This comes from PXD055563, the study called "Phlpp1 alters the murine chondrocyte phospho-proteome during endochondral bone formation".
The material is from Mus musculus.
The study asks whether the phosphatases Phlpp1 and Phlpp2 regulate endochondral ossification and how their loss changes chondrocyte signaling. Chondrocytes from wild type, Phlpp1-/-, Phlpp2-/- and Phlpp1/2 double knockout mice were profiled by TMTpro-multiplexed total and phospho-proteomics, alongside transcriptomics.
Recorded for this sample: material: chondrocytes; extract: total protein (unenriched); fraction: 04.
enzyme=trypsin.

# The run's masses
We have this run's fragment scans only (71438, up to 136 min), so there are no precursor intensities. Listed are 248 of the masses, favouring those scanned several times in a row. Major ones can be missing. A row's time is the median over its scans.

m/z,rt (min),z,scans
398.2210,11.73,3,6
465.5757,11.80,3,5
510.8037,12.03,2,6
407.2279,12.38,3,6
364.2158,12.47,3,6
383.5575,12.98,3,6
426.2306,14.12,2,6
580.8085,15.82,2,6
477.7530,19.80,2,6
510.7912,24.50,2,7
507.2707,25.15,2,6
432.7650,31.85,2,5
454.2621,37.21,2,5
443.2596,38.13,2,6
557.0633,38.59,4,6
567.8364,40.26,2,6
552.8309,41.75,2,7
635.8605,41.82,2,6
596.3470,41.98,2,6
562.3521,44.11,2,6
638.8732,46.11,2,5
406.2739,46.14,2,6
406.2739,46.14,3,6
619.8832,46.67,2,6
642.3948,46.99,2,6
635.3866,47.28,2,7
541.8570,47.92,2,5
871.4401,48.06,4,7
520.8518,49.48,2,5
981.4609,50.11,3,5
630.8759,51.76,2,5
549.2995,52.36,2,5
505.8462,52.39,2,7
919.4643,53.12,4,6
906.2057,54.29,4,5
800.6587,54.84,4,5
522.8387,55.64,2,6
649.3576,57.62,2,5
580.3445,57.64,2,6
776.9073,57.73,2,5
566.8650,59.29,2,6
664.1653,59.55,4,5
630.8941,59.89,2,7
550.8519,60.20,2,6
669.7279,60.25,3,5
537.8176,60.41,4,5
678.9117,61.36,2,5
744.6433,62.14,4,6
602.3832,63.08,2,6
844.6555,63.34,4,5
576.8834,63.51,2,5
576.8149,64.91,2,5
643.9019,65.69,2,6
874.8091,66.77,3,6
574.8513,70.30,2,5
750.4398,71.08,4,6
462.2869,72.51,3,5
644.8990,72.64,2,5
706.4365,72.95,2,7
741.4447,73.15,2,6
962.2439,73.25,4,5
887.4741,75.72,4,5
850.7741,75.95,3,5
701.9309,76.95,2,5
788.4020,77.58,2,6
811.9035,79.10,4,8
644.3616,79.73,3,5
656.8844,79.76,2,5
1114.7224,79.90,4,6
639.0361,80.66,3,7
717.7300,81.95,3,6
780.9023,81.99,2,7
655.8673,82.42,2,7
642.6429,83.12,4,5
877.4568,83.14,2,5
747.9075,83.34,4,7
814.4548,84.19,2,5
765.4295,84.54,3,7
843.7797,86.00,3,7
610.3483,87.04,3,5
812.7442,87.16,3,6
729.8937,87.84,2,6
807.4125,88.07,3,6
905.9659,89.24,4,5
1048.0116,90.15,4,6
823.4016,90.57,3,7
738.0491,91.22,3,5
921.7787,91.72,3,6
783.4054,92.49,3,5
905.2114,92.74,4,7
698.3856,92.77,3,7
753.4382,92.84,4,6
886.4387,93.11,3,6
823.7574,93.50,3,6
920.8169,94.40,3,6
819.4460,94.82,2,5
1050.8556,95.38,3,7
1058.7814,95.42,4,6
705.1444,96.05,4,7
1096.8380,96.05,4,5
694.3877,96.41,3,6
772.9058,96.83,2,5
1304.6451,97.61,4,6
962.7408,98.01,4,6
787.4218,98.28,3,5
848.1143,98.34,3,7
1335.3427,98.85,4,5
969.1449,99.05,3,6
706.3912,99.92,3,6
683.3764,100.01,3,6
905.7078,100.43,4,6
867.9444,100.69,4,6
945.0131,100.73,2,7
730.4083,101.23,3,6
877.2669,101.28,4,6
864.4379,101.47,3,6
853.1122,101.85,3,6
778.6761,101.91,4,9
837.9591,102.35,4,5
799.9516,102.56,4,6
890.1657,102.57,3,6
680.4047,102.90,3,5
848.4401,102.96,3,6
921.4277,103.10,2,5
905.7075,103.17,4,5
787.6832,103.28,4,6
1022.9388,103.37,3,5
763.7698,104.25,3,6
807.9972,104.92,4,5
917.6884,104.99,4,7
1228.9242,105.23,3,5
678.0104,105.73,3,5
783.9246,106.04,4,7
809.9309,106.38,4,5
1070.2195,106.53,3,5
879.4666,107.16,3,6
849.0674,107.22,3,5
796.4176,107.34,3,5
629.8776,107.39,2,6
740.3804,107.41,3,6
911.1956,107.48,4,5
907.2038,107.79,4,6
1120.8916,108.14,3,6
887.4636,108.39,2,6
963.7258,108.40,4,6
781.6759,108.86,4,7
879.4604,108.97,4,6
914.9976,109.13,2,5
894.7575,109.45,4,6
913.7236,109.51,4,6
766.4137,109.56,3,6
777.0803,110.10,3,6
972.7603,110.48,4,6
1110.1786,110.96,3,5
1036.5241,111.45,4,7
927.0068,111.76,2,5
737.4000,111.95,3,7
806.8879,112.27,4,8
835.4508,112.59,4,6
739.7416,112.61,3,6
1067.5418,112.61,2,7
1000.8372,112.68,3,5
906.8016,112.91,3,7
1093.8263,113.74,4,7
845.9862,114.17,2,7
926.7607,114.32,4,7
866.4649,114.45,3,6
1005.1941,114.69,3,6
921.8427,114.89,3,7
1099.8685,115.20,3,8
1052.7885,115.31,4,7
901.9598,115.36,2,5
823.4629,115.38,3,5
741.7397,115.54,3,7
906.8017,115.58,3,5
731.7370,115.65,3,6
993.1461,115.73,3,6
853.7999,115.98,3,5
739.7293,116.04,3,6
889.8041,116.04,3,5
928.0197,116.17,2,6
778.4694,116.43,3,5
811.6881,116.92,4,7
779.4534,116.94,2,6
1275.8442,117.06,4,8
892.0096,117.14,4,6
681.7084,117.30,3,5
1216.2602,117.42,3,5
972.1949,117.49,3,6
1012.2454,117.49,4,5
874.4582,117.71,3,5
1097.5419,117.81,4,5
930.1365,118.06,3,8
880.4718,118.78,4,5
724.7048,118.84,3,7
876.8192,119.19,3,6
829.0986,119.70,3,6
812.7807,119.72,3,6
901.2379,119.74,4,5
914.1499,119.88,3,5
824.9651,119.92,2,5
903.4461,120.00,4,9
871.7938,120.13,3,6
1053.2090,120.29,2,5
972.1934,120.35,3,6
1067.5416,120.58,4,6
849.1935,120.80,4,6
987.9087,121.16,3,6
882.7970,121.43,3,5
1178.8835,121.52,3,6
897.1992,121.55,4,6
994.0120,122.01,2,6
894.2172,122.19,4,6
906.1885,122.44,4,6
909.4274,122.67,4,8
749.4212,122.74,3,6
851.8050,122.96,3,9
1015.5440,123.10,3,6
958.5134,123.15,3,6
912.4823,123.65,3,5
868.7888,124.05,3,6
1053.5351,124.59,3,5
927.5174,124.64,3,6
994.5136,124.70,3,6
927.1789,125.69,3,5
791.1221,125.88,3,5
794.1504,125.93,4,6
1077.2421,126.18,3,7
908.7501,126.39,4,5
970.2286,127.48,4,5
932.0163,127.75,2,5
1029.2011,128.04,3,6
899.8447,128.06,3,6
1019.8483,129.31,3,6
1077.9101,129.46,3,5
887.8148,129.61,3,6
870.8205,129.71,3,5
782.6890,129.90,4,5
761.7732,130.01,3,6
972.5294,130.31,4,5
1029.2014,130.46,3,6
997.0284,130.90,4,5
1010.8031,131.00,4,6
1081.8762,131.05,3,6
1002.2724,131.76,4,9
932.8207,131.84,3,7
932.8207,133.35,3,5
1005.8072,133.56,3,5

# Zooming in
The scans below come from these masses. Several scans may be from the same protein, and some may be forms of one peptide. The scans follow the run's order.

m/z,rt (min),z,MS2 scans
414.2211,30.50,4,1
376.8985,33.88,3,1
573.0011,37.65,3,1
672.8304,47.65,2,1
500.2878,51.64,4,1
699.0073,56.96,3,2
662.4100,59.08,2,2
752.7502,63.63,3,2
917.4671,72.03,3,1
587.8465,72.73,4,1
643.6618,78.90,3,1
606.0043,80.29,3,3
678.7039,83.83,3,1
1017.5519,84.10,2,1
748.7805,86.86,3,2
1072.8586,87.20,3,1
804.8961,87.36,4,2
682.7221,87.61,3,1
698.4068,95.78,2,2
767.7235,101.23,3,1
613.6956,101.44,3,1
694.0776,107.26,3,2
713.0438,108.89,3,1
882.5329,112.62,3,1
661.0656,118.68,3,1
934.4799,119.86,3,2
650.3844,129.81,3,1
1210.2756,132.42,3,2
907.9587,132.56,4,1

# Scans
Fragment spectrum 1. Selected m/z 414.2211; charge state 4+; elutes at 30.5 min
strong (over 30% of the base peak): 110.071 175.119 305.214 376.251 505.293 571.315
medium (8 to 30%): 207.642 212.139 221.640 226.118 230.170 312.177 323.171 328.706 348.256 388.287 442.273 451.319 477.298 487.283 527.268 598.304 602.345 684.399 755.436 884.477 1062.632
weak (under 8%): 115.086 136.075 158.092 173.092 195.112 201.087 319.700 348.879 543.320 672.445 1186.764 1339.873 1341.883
Leading candidate: (+304.21)-HELAEATASQHR
Confidence: confident, 99%
Protein: Nuclear mitotic apparatus protein 1 (Numa1, E9Q7G0)
Ions assigned: y1 at 175.119, y2 at 312.177, y4 at 527.268, y5 at 598.304, b1 at 442.273, b1²⁺ at 221.640, b2 at 571.315, b3 at 684.399, b4 at 755.436, b5 at 884.477, y1-NH3 at 158.092, a2 at 543.320, imm H at 110.071, cleaved tag at 305.214

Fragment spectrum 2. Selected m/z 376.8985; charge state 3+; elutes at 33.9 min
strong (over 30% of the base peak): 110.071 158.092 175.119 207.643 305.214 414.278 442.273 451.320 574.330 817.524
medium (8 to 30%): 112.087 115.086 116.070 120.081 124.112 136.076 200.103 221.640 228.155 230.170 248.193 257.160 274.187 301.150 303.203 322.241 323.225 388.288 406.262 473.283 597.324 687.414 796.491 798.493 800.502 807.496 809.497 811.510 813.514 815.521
Leading candidate: (+304.21)-HLTAQVR
Confidence: confident, 98%
Protein: Nuclear mitotic apparatus protein 1 (Numa1, E9Q7G0)
Ions assigned: y1 at 175.119, y2 at 274.187, y4 at 473.283, y5 at 574.330, y6 at 687.414, b1 at 442.273, b1²⁺ at 221.640, y1-NH3 at 158.092, y2-NH3 at 257.160, a1 at 414.278, internal AQ at 200.103, internal TAQ at 301.150, imm H at 110.071, imm R-NH3 at 112.087, cleaved tag at 305.214

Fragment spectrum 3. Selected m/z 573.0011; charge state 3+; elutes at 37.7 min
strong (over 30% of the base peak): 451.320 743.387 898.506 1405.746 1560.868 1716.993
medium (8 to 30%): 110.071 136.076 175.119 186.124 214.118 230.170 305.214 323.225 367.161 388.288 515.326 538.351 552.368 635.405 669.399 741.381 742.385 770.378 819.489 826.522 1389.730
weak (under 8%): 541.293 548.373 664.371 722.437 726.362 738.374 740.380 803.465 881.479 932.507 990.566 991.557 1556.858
Leading candidate: (+304.21)-ARPGPDPSPSK(+304.21)
Confidence: confident, 99%
Protein: Microtubule-associated serine/threonine-protein kinase 4 (Mast4, Q811L6)
Ions assigned: y1 at 451.320, y2 at 538.351, y3 at 635.405, y4 at 722.437, y5 at 819.489, b6 at 898.506, b2-NH3 at 515.326, b4-NH3 at 669.399, b6-NH3 at 881.479, p at 1716.993, internal PGPD at 367.161, cleaved tag at 305.214

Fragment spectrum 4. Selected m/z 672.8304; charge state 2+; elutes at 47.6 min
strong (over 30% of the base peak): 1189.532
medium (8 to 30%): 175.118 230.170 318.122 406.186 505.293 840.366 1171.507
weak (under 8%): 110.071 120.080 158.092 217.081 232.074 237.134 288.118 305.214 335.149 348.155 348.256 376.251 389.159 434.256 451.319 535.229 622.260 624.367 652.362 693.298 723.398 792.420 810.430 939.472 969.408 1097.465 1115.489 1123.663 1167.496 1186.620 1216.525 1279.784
Leading candidate: (+304.21)-AEFASEAC(+57.02)R
Confidence: confident, 99%
Protein: Selenoprotein F (Selenof, Q9ERR7)
Ions assigned: y1 at 175.118, y2 at 335.149, y3 at 406.186, y4 at 535.229, y5 at 622.260, y6 at 693.298, y7 at 840.366, y8 at 969.408, b1 at 376.251, b2 at 505.293, b3 at 652.362, b4 at 723.398, b5 at 810.430, b6 at 939.472, y1-NH3 at 158.092, y2-NH3 at 318.122, y3-NH3 at 389.159, b5-H2O at 792.420, a1 at 348.256, a3 at 624.367, internal ASE at 288.118, internal EFA at 348.155, imm F at 120.080, cleaved tag at 305.214

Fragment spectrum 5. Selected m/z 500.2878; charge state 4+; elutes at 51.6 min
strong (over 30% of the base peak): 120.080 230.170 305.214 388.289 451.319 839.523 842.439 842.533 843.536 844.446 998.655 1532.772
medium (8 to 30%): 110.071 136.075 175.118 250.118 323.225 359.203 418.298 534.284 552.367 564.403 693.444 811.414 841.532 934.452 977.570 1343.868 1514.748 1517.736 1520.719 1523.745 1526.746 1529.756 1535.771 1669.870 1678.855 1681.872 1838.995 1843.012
Leading candidate: (+304.21)-K(+304.21)GDSSAEELK(+304.21) and a sodium ion in place of a proton (+21.982 Da), position not fixed by the fragments
Confidence: tentative, 40%
Protein: Large ribosomal subunit protein eL13 (Rpl13, P47963), if the peptide is right
Ions assigned: y1 at 451.319, y2 at 564.403, cleaved tag at 305.214

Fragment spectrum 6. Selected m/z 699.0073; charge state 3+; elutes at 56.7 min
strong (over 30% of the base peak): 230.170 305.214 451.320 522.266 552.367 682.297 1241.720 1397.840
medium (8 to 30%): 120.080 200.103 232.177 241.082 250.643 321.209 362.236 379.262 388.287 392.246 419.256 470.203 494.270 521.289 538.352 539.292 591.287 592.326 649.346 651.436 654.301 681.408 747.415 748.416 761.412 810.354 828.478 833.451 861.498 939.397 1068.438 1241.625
Leading candidate: (+304.21)-GC(+57.02)C(+57.02)QEEAQFETK(+304.21)
Confidence: confident, 99%
Protein: Selenoprotein F (Selenof, Q9ERR7)
Ions assigned: y1 at 451.320, y2 at 552.367, y3 at 681.408, y4 at 828.478, b1 at 362.236, b2 at 522.266, b3 at 682.297, b4 at 810.354, b5 at 939.397, b6 at 1068.438, a2 at 494.270, a3 at 654.301, internal AQ at 200.103, imm F at 120.080, cleaved tag at 305.214

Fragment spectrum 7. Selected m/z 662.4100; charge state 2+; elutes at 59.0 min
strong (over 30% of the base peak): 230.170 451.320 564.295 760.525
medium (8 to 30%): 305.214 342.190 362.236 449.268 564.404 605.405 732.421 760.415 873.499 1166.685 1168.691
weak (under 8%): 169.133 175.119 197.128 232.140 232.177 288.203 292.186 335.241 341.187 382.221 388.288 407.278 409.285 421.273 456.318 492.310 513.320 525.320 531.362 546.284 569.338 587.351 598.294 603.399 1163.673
Leading candidate: (+304.21)-GSDPVLK(+304.21)
Confidence: confident, 99%
Protein: Selenoprotein F (Selenof, Q9ERR7)
Ions assigned: y1 at 451.320, y2 at 564.404, y4 at 760.525, b1 at 362.236, b2 at 449.268, b3 at 564.295, b5 at 760.415, b6 at 873.499, b3-H2O at 546.284, a2 at 421.273, a5 at 732.421, internal PV-CO at 169.133, internal PV at 197.128, cleaved tag at 305.214

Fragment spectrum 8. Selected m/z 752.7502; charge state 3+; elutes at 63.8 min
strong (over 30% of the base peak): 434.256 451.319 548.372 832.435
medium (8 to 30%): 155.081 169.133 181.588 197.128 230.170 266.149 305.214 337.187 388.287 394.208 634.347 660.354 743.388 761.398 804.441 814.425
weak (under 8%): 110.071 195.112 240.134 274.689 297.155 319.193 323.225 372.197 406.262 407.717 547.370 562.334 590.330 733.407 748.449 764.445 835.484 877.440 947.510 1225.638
Leading candidate: (+304.21)-EPETAPPAAGPVATDPK(+304.21)
Confidence: confident, 99%
Protein: UPF0235 protein C15orf40 homolog (Q9CRC3)
Ions assigned: y1 at 451.319, y2 at 548.372, y2²⁺ at 274.689, y4 at 764.445, y5 at 835.484, b1 at 434.256, b3 at 660.354, b4 at 761.398, b5 at 832.435, b10 at 1225.638, b4-H2O at 743.388, b5-H2O at 814.425, a1 at 406.262, a4 at 733.407, a5 at 804.441, internal GP at 155.081, internal PV-CO at 169.133, internal PP at 195.112, internal PV at 197.128, internal PAA at 240.134, internal APP at 266.149, internal PAAG at 297.155, internal APPA at 337.187, internal PPAAG at 394.208, cleaved tag at 305.214

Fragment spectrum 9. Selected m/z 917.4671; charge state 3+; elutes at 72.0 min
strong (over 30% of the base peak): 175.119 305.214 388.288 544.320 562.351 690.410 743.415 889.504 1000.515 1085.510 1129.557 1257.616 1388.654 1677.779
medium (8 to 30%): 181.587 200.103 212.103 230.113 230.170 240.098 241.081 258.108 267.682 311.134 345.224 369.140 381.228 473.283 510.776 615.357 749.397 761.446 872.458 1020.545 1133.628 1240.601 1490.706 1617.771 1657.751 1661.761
Leading candidate: K(+304.21)EQAQMLQTMQEQEQAAQGLR
Confidence: confident, 98%
Protein: Nuclear mitotic apparatus protein 1 (Numa1, E9Q7G0)
Ions assigned: y1 at 175.119, y3 at 345.224, y4 at 473.283, y5 at 544.320, y6 at 615.357, y7 at 743.415, y8 at 872.458, y9 at 1000.515, y10 at 1129.557, y11 at 1257.616, y12 at 1388.654, y14 at 1617.771, b2 at 562.351, b3 at 690.410, b4 at 761.446, b4²⁺ at 381.228, b5 at 889.504, b6 at 1020.545, b6²⁺ at 510.776, b7 at 1133.628, internal QA at 200.103, internal QT-H2O at 212.103, internal QT at 230.113, internal EQ-H2O at 240.098, internal EQ at 258.108, cleaved tag at 305.214

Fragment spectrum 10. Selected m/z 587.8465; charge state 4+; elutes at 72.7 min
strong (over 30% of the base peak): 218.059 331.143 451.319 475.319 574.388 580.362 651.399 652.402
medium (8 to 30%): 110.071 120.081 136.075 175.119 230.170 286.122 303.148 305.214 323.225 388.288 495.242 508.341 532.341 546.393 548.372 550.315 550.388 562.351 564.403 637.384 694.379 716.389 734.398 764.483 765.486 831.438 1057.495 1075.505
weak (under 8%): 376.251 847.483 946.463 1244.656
Leading candidate: (+304.21)-ASSPSLFSTEGK(+304.21)PK(+304.21)
Confidence: fairly confident, 90%
Protein: SH3 domain-containing kinase-binding protein 1 (Sh3kbp1, Q8R550)
Ions assigned: y1 at 451.319, y2 at 548.372, b1 at 376.251, b3 at 550.315, b5 at 734.398, b6 at 847.483, b5-H2O at 716.389, imm F at 120.081, cleaved tag at 305.214

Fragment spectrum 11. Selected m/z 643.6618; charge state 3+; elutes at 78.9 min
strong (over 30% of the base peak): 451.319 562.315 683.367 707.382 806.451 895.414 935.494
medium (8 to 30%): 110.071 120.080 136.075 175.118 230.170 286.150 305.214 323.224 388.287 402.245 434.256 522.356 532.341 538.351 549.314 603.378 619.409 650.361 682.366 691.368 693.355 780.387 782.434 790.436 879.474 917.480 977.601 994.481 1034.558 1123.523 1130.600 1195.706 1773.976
Leading candidate: (+304.21)-EQMSDVEVGTFVQR
Confidence: confident, 99%
Protein: Enoyl-CoA hydratase domain-containing protein 2, mitochondrial (Echdc2, Q3TLP5)
Ions assigned: y1 at 175.118, y3 at 402.245, y4 at 549.314, y5 at 650.361, y6 at 707.382, y7 at 806.451, y8 at 935.494, y9 at 1034.558, b1 at 434.256, b2 at 562.315, b3 at 693.355, b4 at 780.387, b5 at 895.414, b6 at 994.481, b7 at 1123.523, y2-NH3 at 286.150, y8-H2O at 917.480, imm F at 120.080, cleaved tag at 305.214

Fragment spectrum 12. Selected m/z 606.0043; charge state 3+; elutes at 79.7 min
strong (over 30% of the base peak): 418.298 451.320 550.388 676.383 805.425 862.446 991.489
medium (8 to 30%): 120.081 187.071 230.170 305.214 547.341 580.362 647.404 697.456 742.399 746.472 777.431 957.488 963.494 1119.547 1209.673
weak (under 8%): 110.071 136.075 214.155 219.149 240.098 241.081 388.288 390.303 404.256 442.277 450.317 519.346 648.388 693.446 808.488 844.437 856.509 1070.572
Leading candidate: (+304.21)-LEEEGEQFVK(+304.21)
Confidence: confident, 99%
Protein: Sterol carrier protein 2 (Scp2, P32020)
Ions assigned: y1 at 451.320, y2 at 550.388, y3 at 697.456, b1 at 418.298, b2 at 547.341, b3 at 676.383, b4 at 805.425, b5 at 862.446, b6 at 991.489, b7 at 1119.547, y4-NH3 at 808.488, b5-H2O at 844.437, a1 at 390.303, a2 at 519.346, a3 at 648.388, a4 at 777.431, a6 at 963.494, internal EG at 187.071, imm F at 120.081, cleaved tag at 305.214

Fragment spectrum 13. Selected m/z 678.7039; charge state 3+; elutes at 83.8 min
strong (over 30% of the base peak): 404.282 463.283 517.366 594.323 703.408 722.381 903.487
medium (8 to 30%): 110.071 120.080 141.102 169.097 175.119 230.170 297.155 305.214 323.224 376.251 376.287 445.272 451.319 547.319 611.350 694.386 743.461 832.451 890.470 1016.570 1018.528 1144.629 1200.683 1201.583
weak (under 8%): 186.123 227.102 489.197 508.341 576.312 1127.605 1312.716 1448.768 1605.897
Leading candidate: (+304.21)-ASMQPAQIAEGVGITTR
Confidence: confident, 99%
Protein: Nuclear mitotic apparatus protein 1 (Numa1, E9Q7G0)
Ions assigned: y1 at 175.119, y5 at 547.319, y7 at 703.408, y8 at 832.451, y9 at 903.487, y10 at 1016.570, y11 at 1144.629, y13 at 1312.716, b1 at 376.251, b2 at 463.283, b3 at 594.323, b4 at 722.381, b6 at 890.470, b7 at 1018.528, y11-NH3 at 1127.605, b2-H2O at 445.272, b3-H2O at 576.312, a4 at 694.386, internal PA-CO at 141.102, internal PA at 169.097, internal QPA at 297.155, cleaved tag at 305.214

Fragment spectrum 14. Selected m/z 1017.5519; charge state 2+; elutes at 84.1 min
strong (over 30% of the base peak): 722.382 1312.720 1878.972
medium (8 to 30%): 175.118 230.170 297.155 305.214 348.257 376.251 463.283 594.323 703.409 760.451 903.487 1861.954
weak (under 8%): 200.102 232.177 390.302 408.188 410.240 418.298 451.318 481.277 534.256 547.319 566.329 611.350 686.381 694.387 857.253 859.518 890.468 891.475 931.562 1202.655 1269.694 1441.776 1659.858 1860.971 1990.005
Same neutral mass as scan 13, at another charge and at about the same time. Recurring here: that scan's b3, b4, b6, y1, y5, y7, y9 and y13.
Leading candidate: (+304.21)-ASMQPAQIAEGVGITTR
Confidence: confident, 99%
Protein: Nuclear mitotic apparatus protein 1 (Numa1, E9Q7G0)
Ions assigned: y1 at 175.118, y5 at 547.319, y7 at 703.409, y9 at 903.487, y13 at 1312.720, b1 at 376.251, b2 at 463.283, b3 at 594.323, b4 at 722.382, b6 at 890.468, b9 at 1202.655, y7-NH3 at 686.381, a1 at 348.257, a3 at 566.329, a4 at 694.387, internal AQ at 200.102, internal QPA at 297.155, internal PAQI at 410.240, internal PAQIA at 481.277, cleaved tag at 305.214, b6 isotope at 891.475

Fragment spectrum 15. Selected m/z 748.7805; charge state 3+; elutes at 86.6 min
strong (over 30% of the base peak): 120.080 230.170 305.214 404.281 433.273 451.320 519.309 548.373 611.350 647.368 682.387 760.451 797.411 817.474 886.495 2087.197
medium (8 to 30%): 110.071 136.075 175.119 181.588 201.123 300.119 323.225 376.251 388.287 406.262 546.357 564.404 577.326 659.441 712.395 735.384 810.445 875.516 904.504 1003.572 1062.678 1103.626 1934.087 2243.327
Leading candidate: (+304.21)-QLLSELDEEK(+304.21)K(+304.21)
Confidence: confident, 99%
Protein: SH3 domain-containing kinase-binding protein 1 (Sh3kbp1, Q8R550)
Ions assigned: y1 at 451.320, b1 at 433.273, b2 at 546.357, b3 at 659.441, b5 at 875.516, b7 at 1103.626, cleaved tag at 305.214

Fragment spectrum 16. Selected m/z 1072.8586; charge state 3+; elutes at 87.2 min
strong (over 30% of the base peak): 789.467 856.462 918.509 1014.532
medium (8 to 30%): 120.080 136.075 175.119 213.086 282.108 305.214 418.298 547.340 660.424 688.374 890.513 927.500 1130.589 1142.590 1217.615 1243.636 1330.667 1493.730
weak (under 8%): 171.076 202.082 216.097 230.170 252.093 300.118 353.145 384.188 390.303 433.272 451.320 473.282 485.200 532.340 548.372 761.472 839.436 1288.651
Leading candidate: (+304.21)-LELEEPDSANSSFYSTQSAPASQANLR
Confidence: confident, 99%
Protein: Nuclear mitotic apparatus protein 1 (Numa1, E9Q7G0)
Ions assigned: y1 at 175.119, y4 at 473.282, y6 at 688.374, y8 at 856.462, y9 at 927.500, y10 at 1014.532, y11 at 1142.590, y12 at 1243.636, y13 at 1330.667, y14 at 1493.730, b1 at 418.298, b2 at 547.340, b3 at 660.424, b4 at 789.467, b5 at 918.509, b7 at 1130.589, b8 at 1217.615, b9 at 1288.651, y8-NH3 at 839.436, a1 at 390.303, a4 at 761.472, a5 at 890.513, internal NS at 202.082, internal PD at 213.086, internal QS at 216.097, internal PDS-H2O at 282.108, internal PDS at 300.118, internal QSAP at 384.188, internal SSFY at 485.200, imm F at 120.080, imm Y at 136.075, cleaved tag at 305.214

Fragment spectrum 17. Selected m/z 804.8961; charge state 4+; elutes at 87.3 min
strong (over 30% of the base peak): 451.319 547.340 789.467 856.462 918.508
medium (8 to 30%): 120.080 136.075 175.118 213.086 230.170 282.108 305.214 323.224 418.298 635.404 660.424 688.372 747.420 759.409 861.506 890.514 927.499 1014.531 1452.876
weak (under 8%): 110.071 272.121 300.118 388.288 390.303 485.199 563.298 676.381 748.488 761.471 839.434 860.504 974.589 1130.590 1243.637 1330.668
The same neutral mass as scan 16, at another charge and at about the same time. The peaks in common include that scan's b7, y1, y6, y8, y9, y10, y12 and y13.
Leading candidate: (+304.21)-LELEEPDSANSSFYSTQSAPASQANLR
Confidence: confident, 99%
Protein: Nuclear mitotic apparatus protein 1 (Numa1, E9Q7G0)
Ions assigned: y1 at 175.118, y6 at 688.372, y7 at 759.409, y8 at 856.462, y9 at 927.499, y10 at 1014.531, y12 at 1243.637, y13 at 1330.668, b1 at 418.298, b2 at 547.340, b3 at 660.424, b4 at 789.467, b5 at 918.508, b7 at 1130.590, y8-NH3 at 839.434, a1 at 390.303, a4 at 761.471, a5 at 890.514, internal PD at 213.086, internal PDS-H2O at 282.108, internal PDS at 300.118, internal SSFY at 485.199, imm F at 120.080, imm Y at 136.075, cleaved tag at 305.214

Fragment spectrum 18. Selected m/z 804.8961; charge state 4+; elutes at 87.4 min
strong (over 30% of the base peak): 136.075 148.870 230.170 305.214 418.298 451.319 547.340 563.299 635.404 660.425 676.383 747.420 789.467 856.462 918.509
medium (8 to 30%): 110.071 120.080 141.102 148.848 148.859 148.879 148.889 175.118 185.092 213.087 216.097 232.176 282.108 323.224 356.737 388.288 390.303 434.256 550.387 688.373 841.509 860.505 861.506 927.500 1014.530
Same precursor as scan 17 and at about the same time. Shared peaks include scan 17's b3, b4, b5, y1, y6, y8, y9 and y10.
Leading candidate: (+304.21)-LELEEPDSANSSFYSTQSAPASQANLR
Confidence: fairly confident, 90%
Protein: Nuclear mitotic apparatus protein 1 (Numa1, E9Q7G0)
Ions assigned: y1 at 175.118, y6 at 688.373, y8 at 856.462, y9 at 927.500, y10 at 1014.530, b1 at 418.298, b2 at 547.340, b3 at 660.425, b4 at 789.467, b5 at 918.509, a1 at 390.303, internal PD-CO at 185.092, internal PD at 213.087, internal QS at 216.097, imm F at 120.080, imm Y at 136.075, cleaved tag at 305.214

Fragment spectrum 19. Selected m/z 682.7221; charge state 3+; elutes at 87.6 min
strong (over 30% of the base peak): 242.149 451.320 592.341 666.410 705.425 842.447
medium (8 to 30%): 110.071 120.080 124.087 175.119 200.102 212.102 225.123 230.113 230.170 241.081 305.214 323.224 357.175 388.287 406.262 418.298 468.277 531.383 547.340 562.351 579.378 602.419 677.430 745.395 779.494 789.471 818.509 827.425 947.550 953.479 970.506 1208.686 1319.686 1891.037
Leading candidate: LQTQLNELQAQLSQK(+304.21)
Confidence: fairly confident, 90%
Protein: Nuclear mitotic apparatus protein 1 (Numa1, E9Q7G0)
Ions assigned: y1 at 451.320, y2 at 579.378, y3 at 666.410, y4 at 779.494, b2 at 242.149, b7 at 827.425, y2-NH3 at 562.351, b2-NH3 at 225.123, internal LNE at 357.175, cleaved tag at 305.214

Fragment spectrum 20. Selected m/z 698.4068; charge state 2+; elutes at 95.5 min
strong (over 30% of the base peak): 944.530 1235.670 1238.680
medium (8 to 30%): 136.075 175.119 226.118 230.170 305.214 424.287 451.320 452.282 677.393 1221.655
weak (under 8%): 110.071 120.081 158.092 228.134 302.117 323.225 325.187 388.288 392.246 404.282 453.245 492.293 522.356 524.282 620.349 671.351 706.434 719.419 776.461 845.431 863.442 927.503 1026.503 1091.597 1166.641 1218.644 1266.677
Leading candidate: (+304.21)-FPQVQAFVR
Confidence: confident, 99%
Protein: Selenoprotein F (Selenof, Q9ERR7)
Ions assigned: y1 at 175.119, y4 at 492.293, y5 at 620.349, y6 at 719.419, y8 at 944.530, b1 at 452.282, b3 at 677.393, b4 at 776.461, y1-NH3 at 158.092, y8-NH3 at 927.503, a1 at 424.287, internal PQV at 325.187, internal PQVQ at 453.245, internal PQVQA at 524.282, internal PQVQAF at 671.351, imm F at 120.081, cleaved tag at 305.214

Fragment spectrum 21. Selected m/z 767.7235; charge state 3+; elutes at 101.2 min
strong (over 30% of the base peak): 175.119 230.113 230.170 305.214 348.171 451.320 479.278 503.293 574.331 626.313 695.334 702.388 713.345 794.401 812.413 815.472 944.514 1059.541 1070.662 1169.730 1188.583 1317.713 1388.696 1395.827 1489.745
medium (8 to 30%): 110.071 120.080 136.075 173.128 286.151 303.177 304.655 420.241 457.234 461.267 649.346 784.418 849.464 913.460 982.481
Leading candidate: (+304.21)-SSM(+15.99)SVTSLEDELQASIQR
Confidence: confident, 99%
Protein: Sideroflexin-1 (Sfxn1, Q99JR1)
Ions assigned: y1 at 175.119, y2 at 303.177, y4 at 503.293, y5 at 574.331, y6 at 702.388, y7 at 815.472, y8 at 944.514, y9 at 1059.541, y10 at 1188.583, y12 at 1388.696, y13 at 1489.745, b2 at 479.278, b3 at 626.313, b4 at 713.345, b5 at 812.413, b6 at 913.460, y2-NH3 at 286.151, b2-H2O at 461.267, b4-CH4SO at 649.346, b4-H2O at 695.334, b5-H2O at 794.401, b6-CH4SO at 849.464, b7-H2O at 982.481, a5 at 784.418, cleaved tag at 305.214

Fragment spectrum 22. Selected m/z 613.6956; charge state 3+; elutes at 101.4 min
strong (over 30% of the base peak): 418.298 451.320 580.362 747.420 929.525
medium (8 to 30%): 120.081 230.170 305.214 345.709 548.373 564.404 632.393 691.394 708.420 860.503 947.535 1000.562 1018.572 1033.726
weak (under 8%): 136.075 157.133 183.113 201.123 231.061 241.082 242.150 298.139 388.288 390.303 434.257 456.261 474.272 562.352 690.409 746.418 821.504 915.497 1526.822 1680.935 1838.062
Leading candidate: (+304.21)-LVDDLSALQEK(+304.21)
Confidence: confident, 99%
Protein: Nuclear mitotic apparatus protein 1 (Numa1, E9Q7G0)
Ions assigned: y1 at 451.320, y2 at 580.362, y3 at 708.420, y4 at 821.504, b1 at 418.298, b3 at 632.393, b4 at 747.420, b5 at 860.503, b6 at 947.535, b7 at 1018.572, y2-H2O at 562.352, y3-H2O at 690.409, y3-NH3 at 691.394, y3-H2O²⁺ at 345.709, b6-H2O at 929.525, b7-H2O at 1000.562, a1 at 390.303, internal LS-H2O at 183.113, internal LS at 201.123, internal DD at 231.061, internal LQ at 242.150, cleaved tag at 305.214

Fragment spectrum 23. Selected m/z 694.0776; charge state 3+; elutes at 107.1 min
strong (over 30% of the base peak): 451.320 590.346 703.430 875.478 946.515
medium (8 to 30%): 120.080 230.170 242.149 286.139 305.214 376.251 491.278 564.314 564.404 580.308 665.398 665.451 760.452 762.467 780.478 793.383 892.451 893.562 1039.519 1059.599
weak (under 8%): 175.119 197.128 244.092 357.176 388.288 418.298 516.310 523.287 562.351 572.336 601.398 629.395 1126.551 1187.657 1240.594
Leading candidate: (+304.21)-GEVLGDALQLDTLK(+304.21)
Confidence: confident, 99%
Protein: Nuclear mitotic apparatus protein 1 (Numa1, E9Q7G0)
Ions assigned: y1 at 451.320, y2 at 564.404, y3 at 665.451, y4 at 780.478, y5 at 893.562, b2 at 491.278, b3 at 590.346, b4 at 703.430, b5 at 760.452, b6 at 875.478, b7 at 946.515, b8 at 1059.599, b9 at 1187.657, y4-H2O at 762.467, b3-H2O at 572.336, a3 at 562.351, internal LQ at 242.149, internal GDA at 244.092, internal LGD at 286.139, internal QLD at 357.176, cleaved tag at 305.214

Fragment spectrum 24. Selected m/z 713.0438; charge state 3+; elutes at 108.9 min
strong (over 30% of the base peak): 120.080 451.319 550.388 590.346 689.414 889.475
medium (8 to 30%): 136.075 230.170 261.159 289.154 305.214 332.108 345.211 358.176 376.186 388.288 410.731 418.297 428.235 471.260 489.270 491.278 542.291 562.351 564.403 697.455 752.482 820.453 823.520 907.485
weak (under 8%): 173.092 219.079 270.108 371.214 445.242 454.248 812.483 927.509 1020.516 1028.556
Leading candidate: (+304.21)-ADVVMSMATDDFVK(+304.21)
Confidence: confident, 99%
Protein: Hydroxysteroid dehydrogenase-like protein 2 (Hsdl2, Q2TPA8)
Ions assigned: y1 at 451.319, y2 at 550.388, y3 at 697.455, y4 at 812.483, y5 at 927.509, y6 at 1028.556, b2 at 491.278, b3 at 590.346, b4 at 689.414, b5 at 820.453, b6 at 907.485, b6-H2O at 889.475, b7-H2O at 1020.516, a3 at 562.351, internal AT at 173.092, internal MS at 219.079, internal TDD at 332.108, imm F at 120.080, cleaved tag at 305.214

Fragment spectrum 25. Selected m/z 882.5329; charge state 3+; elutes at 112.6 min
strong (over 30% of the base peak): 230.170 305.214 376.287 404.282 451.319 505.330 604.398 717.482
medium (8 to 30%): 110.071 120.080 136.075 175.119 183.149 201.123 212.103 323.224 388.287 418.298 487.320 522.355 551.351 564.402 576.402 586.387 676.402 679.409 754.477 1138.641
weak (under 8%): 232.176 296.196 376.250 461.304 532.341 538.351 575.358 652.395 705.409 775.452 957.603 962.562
Leading candidate: (+304.21)-VFPSQVLK(+304.21)PFLENSK(+304.21)
Confidence: confident, 99%
Protein: Large ribosomal subunit protein uL10m (Mrpl10, Q3TBW2)
Ions assigned: y1 at 451.319, y2 at 538.351, y3 at 652.395, y7 at 1138.641, b1 at 404.282, b2 at 551.351, b6 at 962.562, b8²⁺ at 754.477, a1 at 376.287, internal PSQVLK(+304.21) at 957.603, imm F at 120.080, cleaved tag at 305.214

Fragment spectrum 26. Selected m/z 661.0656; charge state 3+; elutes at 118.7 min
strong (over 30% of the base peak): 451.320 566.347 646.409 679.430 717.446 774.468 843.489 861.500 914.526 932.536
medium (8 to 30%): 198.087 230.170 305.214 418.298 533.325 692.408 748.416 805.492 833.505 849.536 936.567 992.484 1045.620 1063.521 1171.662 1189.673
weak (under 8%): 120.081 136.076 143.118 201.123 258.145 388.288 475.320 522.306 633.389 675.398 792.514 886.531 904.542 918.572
Leading candidate: (+304.21)-IDLAGSALSGILDK(+304.21)
Confidence: confident, 99%
Protein: SH3 domain-containing kinase-binding protein 1 (Sh3kbp1, Q8R550)
Ions assigned: y1 at 451.320, y2 at 566.347, y3 at 679.430, y4 at 792.514, y5 at 849.536, y6 at 936.567, b1 at 418.298, b2 at 533.325, b3 at 646.409, b4 at 717.446, b5 at 774.468, b6 at 861.500, b7 at 932.536, b8 at 1045.620, b10 at 1189.673, b6-H2O at 843.489, b7-H2O at 914.526, b10-H2O at 1171.662, a6 at 833.505, a7 at 904.542, internal LS at 201.123, internal LSG at 258.145, cleaved tag at 305.214
Likely co-fragmented peptide: (+304.21)-GLGTDEDAIIGILAYR (3+, m/z 661.04): b2 at 475.320, y4 at 522.306, b4 at 633.389, y6 at 692.408, b5 at 748.416, y7 at 805.492, y8 at 918.572, b7 at 992.484, b8 at 1063.521

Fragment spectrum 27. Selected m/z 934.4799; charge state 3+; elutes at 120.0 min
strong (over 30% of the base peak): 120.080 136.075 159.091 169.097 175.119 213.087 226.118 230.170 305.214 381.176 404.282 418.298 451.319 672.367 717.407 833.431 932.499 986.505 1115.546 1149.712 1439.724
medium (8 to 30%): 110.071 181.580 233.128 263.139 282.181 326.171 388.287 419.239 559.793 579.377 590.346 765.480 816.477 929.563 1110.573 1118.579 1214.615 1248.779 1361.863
Leading candidate: (+304.21)-LGDQDVWMLPQVEWQPGETLR
Confidence: confident, 99%
Protein: Large ribosomal subunit protein mL46 (Mrpl46, Q9EQI8)
Ions assigned: y1 at 175.119, y6 at 672.367, y8 at 986.505, y9 at 1115.546, y10 at 1214.615, y12 at 1439.724, b1 at 418.298, b3 at 590.346, b5 at 833.431, b6 at 932.499, b7 at 1118.579, internal PQ at 226.118, imm W at 159.091, cleaved tag at 305.214

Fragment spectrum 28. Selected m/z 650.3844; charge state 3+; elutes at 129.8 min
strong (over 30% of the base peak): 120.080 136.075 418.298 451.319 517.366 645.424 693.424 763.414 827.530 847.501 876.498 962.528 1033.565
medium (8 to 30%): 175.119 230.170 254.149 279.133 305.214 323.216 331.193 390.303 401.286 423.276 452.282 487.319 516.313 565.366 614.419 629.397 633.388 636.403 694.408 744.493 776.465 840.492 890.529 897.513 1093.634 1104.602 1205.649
Leading candidate: (+304.21)-IVQVTAADAFLDLIR
Confidence: confident, 99%
Protein: Excitatory amino acid transporter 1 (Slc1a3, P56564)
Ions assigned: y1 at 175.119, y3 at 401.286, y4 at 516.313, y5 at 629.397, y6 at 776.465, y7 at 847.501, y8 at 962.528, y9 at 1033.565, y10 at 1104.602, y11 at 1205.649, b1 at 418.298, b2 at 517.366, b3 at 645.424, b4 at 744.493, b5-H2O at 827.530, a1 at 390.303, imm F at 120.080, cleaved tag at 305.214

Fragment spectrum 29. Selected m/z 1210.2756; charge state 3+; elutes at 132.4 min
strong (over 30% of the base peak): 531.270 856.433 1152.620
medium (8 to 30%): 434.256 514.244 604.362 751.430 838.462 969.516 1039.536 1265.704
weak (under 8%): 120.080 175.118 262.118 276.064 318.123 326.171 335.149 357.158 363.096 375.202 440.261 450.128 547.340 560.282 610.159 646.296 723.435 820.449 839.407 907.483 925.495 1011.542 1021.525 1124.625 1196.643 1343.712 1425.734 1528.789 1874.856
Leading candidate: (+304.21)-ELGFSSNLLC(+57.02)SSC(+57.02)DLLGQFNLLPLDPVC(+57.02)R
Confidence: confident, 99%
Protein: Selenoprotein F (Selenof, Q9ERR7)
Ions assigned: y1 at 175.118, y2 at 335.149, y4 at 531.270, y5 at 646.296, y7 at 856.433, y8 at 969.516, y10 at 1196.643, y11 at 1343.712, y13 at 1528.789, b1 at 434.256, b2 at 547.340, b3 at 604.362, b4 at 751.430, b5 at 838.462, b6 at 925.495, b7 at 1039.536, b8 at 1152.620, b9 at 1265.704, b10 at 1425.734, b14 at 1874.856, y2-NH3 at 318.123, y4-NH3 at 514.244, y7-NH3 at 839.407, b5-H2O at 820.449, b6-H2O at 907.483, b7-H2O at 1021.525, a4 at 723.435, a7 at 1011.542, a8 at 1124.625, internal FN at 262.118, internal C(+57.02)D at 276.064, internal PLD at 326.171, internal PVC(+57.02) at 357.158, internal SC(+57.02)D at 363.096, internal FNL at 375.202, internal SSC(+57.02)D at 450.128, imm F at 120.080

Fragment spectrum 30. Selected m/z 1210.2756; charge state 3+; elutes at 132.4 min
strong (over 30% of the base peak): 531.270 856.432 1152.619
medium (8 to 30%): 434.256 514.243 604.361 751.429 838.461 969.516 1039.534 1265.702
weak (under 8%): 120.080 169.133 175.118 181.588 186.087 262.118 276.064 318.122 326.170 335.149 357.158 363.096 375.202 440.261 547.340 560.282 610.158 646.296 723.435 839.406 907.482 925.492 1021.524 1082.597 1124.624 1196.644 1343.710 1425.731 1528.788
Same precursor as scan 29 and at about the same time. The peaks in common include that scan's y2, y4, y5, y7, y8, y10, y11 and y13.
Leading candidate: (+304.21)-ELGFSSNLLC(+57.02)SSC(+57.02)DLLGQFNLLPLDPVC(+57.02)R
Confidence: confident, 99%
Protein: Selenoprotein F (Selenof, Q9ERR7)
Ions assigned: y1 at 175.118, y2 at 335.149, y4 at 531.270, y5 at 646.296, y7 at 856.432, y8 at 969.516, y9 at 1082.597, y10 at 1196.644, y11 at 1343.710, y13 at 1528.788, b1 at 434.256, b2 at 547.340, b3 at 604.361, b4 at 751.429, b5 at 838.461, b6 at 925.492, b7 at 1039.534, b8 at 1152.619, b9 at 1265.702, b10 at 1425.731, y2-NH3 at 318.122, y4-NH3 at 514.243, y7-NH3 at 839.406, b6-H2O at 907.482, b7-H2O at 1021.524, a4 at 723.435, a8 at 1124.624, internal GQ at 186.087, internal FN at 262.118, internal C(+57.02)D at 276.064, internal PLD at 326.170, internal PVC(+57.02) at 357.158, internal SC(+57.02)D at 363.096, internal FNL at 375.202, imm F at 120.080

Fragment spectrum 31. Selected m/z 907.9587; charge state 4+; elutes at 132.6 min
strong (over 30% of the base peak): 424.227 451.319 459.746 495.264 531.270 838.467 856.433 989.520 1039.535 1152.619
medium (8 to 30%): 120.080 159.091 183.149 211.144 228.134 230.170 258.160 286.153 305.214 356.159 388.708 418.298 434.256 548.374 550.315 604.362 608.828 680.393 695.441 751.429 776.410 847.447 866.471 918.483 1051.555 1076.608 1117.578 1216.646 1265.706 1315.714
Same neutral mass as scan 29, in a different charge state and at about the same time. Recurring here: that scan's b3, b4, b5, b7, b8, b9, y4 and y7.
Leading candidate: (+304.21)-ELGFSSNLLC(+57.02)SSC(+57.02)DLLGQFNLLPLDPVC(+57.02)R
Confidence: fairly confident, 90%
Protein: Selenoprotein F (Selenof, Q9ERR7)
Ions assigned: y4 at 531.270, y7 at 856.433, b1 at 434.256, b3 at 604.362, b4 at 751.429, b5 at 838.467, b7 at 1039.535, b8 at 1152.619, b9 at 1265.706, imm F at 120.080, cleaved tag at 305.214

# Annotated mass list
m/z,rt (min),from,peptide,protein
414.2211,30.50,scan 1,(+304.21)-HELAEATASQHR,Numa1
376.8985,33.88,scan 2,(+304.21)-HLTAQVR,Numa1
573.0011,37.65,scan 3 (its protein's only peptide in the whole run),(+304.21)-ARPGPDPSPSK(+304.21),Mast4 (rests on one peptide)
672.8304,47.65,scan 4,(+304.21)-AEFASEAC(+57.02)R,Selenof
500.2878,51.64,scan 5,(+304.21)-K(+304.21)GDSSAEELK(+304.21) with a sodium ion in place of a proton (+21.982 Da) (unlocalised) (only a guess),"Rpl13, if the peptide is right"
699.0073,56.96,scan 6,(+304.21)-GC(+57.02)C(+57.02)QEEAQFETK(+304.21),Selenof
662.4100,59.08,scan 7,(+304.21)-GSDPVLK(+304.21),Selenof
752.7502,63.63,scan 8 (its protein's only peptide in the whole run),(+304.21)-EPETAPPAAGPVATDPK(+304.21),UPF0235 protein C15orf40 homolog (Q9CRC3) (rests on one peptide)
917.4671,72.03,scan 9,K(+304.21)EQAQMLQTMQEQEQAAQGLR,Numa1
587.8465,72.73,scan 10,(+304.21)-ASSPSLFSTEGK(+304.21)PK(+304.21),Sh3kbp1
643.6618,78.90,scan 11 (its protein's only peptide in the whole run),(+304.21)-EQMSDVEVGTFVQR,Echdc2 (rests on one peptide)
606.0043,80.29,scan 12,(+304.21)-LEEEGEQFVK(+304.21),Scp2
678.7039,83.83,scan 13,(+304.21)-ASMQPAQIAEGVGITTR,Numa1
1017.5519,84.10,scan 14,(+304.21)-ASMQPAQIAEGVGITTR,Numa1
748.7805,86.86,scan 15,(+304.21)-QLLSELDEEK(+304.21)K(+304.21),Sh3kbp1
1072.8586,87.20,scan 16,(+304.21)-LELEEPDSANSSFYSTQSAPASQANLR,Numa1
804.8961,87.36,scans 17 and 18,(+304.21)-LELEEPDSANSSFYSTQSAPASQANLR,Numa1
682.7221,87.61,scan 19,LQTQLNELQAQLSQK(+304.21),Numa1
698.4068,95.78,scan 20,(+304.21)-FPQVQAFVR,Selenof
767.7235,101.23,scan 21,(+304.21)-SSM(+15.99)SVTSLEDELQASIQR,Sfxn1
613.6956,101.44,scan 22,(+304.21)-LVDDLSALQEK(+304.21),Numa1
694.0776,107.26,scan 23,(+304.21)-GEVLGDALQLDTLK(+304.21),Numa1
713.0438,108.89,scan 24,(+304.21)-ADVVMSMATDDFVK(+304.21),Hsdl2
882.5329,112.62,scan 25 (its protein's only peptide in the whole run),(+304.21)-VFPSQVLK(+304.21)PFLENSK(+304.21),Mrpl10 (rests on one peptide)
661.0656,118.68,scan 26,(+304.21)-IDLAGSALSGILDK(+304.21),Sh3kbp1
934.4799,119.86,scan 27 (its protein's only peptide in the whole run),(+304.21)-LGDQDVWMLPQVEWQPGETLR,Mrpl46 (rests on one peptide)
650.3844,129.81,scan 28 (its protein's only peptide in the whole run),(+304.21)-IVQVTAADAFLDLIR,Slc1a3 (rests on one peptide)
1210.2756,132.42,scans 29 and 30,(+304.21)-ELGFSSNLLC(+57.02)SSC(+57.02)DLLGQFNLLPLDPVC(+57.02)R,Selenof
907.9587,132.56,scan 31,(+304.21)-ELGFSSNLLC(+57.02)SSC(+57.02)DLLGQFNLLPLDPVC(+57.02)R,Selenof

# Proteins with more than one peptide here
- Scans 1, 2, 9, 13, 14, 16, 17, 18, 19, 22 and 23: 8 peptides of Nuclear mitotic apparatus protein 1 (Numa1, E9Q7G0). These scans cover residues 404-417, 524-544, 781-792, 885-895, 1571-1585, 1657-1663, 1805-1831 and 1950-1966 of its 2094 residues.
- Scans 4, 6, 7, 20, 29, 30 and 31: 5 peptides of Selenoprotein F (Selenof, Q9ERR7). These scans cover residues 31-80, 98-106 and 123-129 of its 162 residues.
- Scans 10, 15 and 26: 3 peptides of SH3 domain-containing kinase-binding protein 1 (Sh3kbp1, Q8R550). These scans cover residues 483-496, 629-642 and 680-690 of its 709 residues.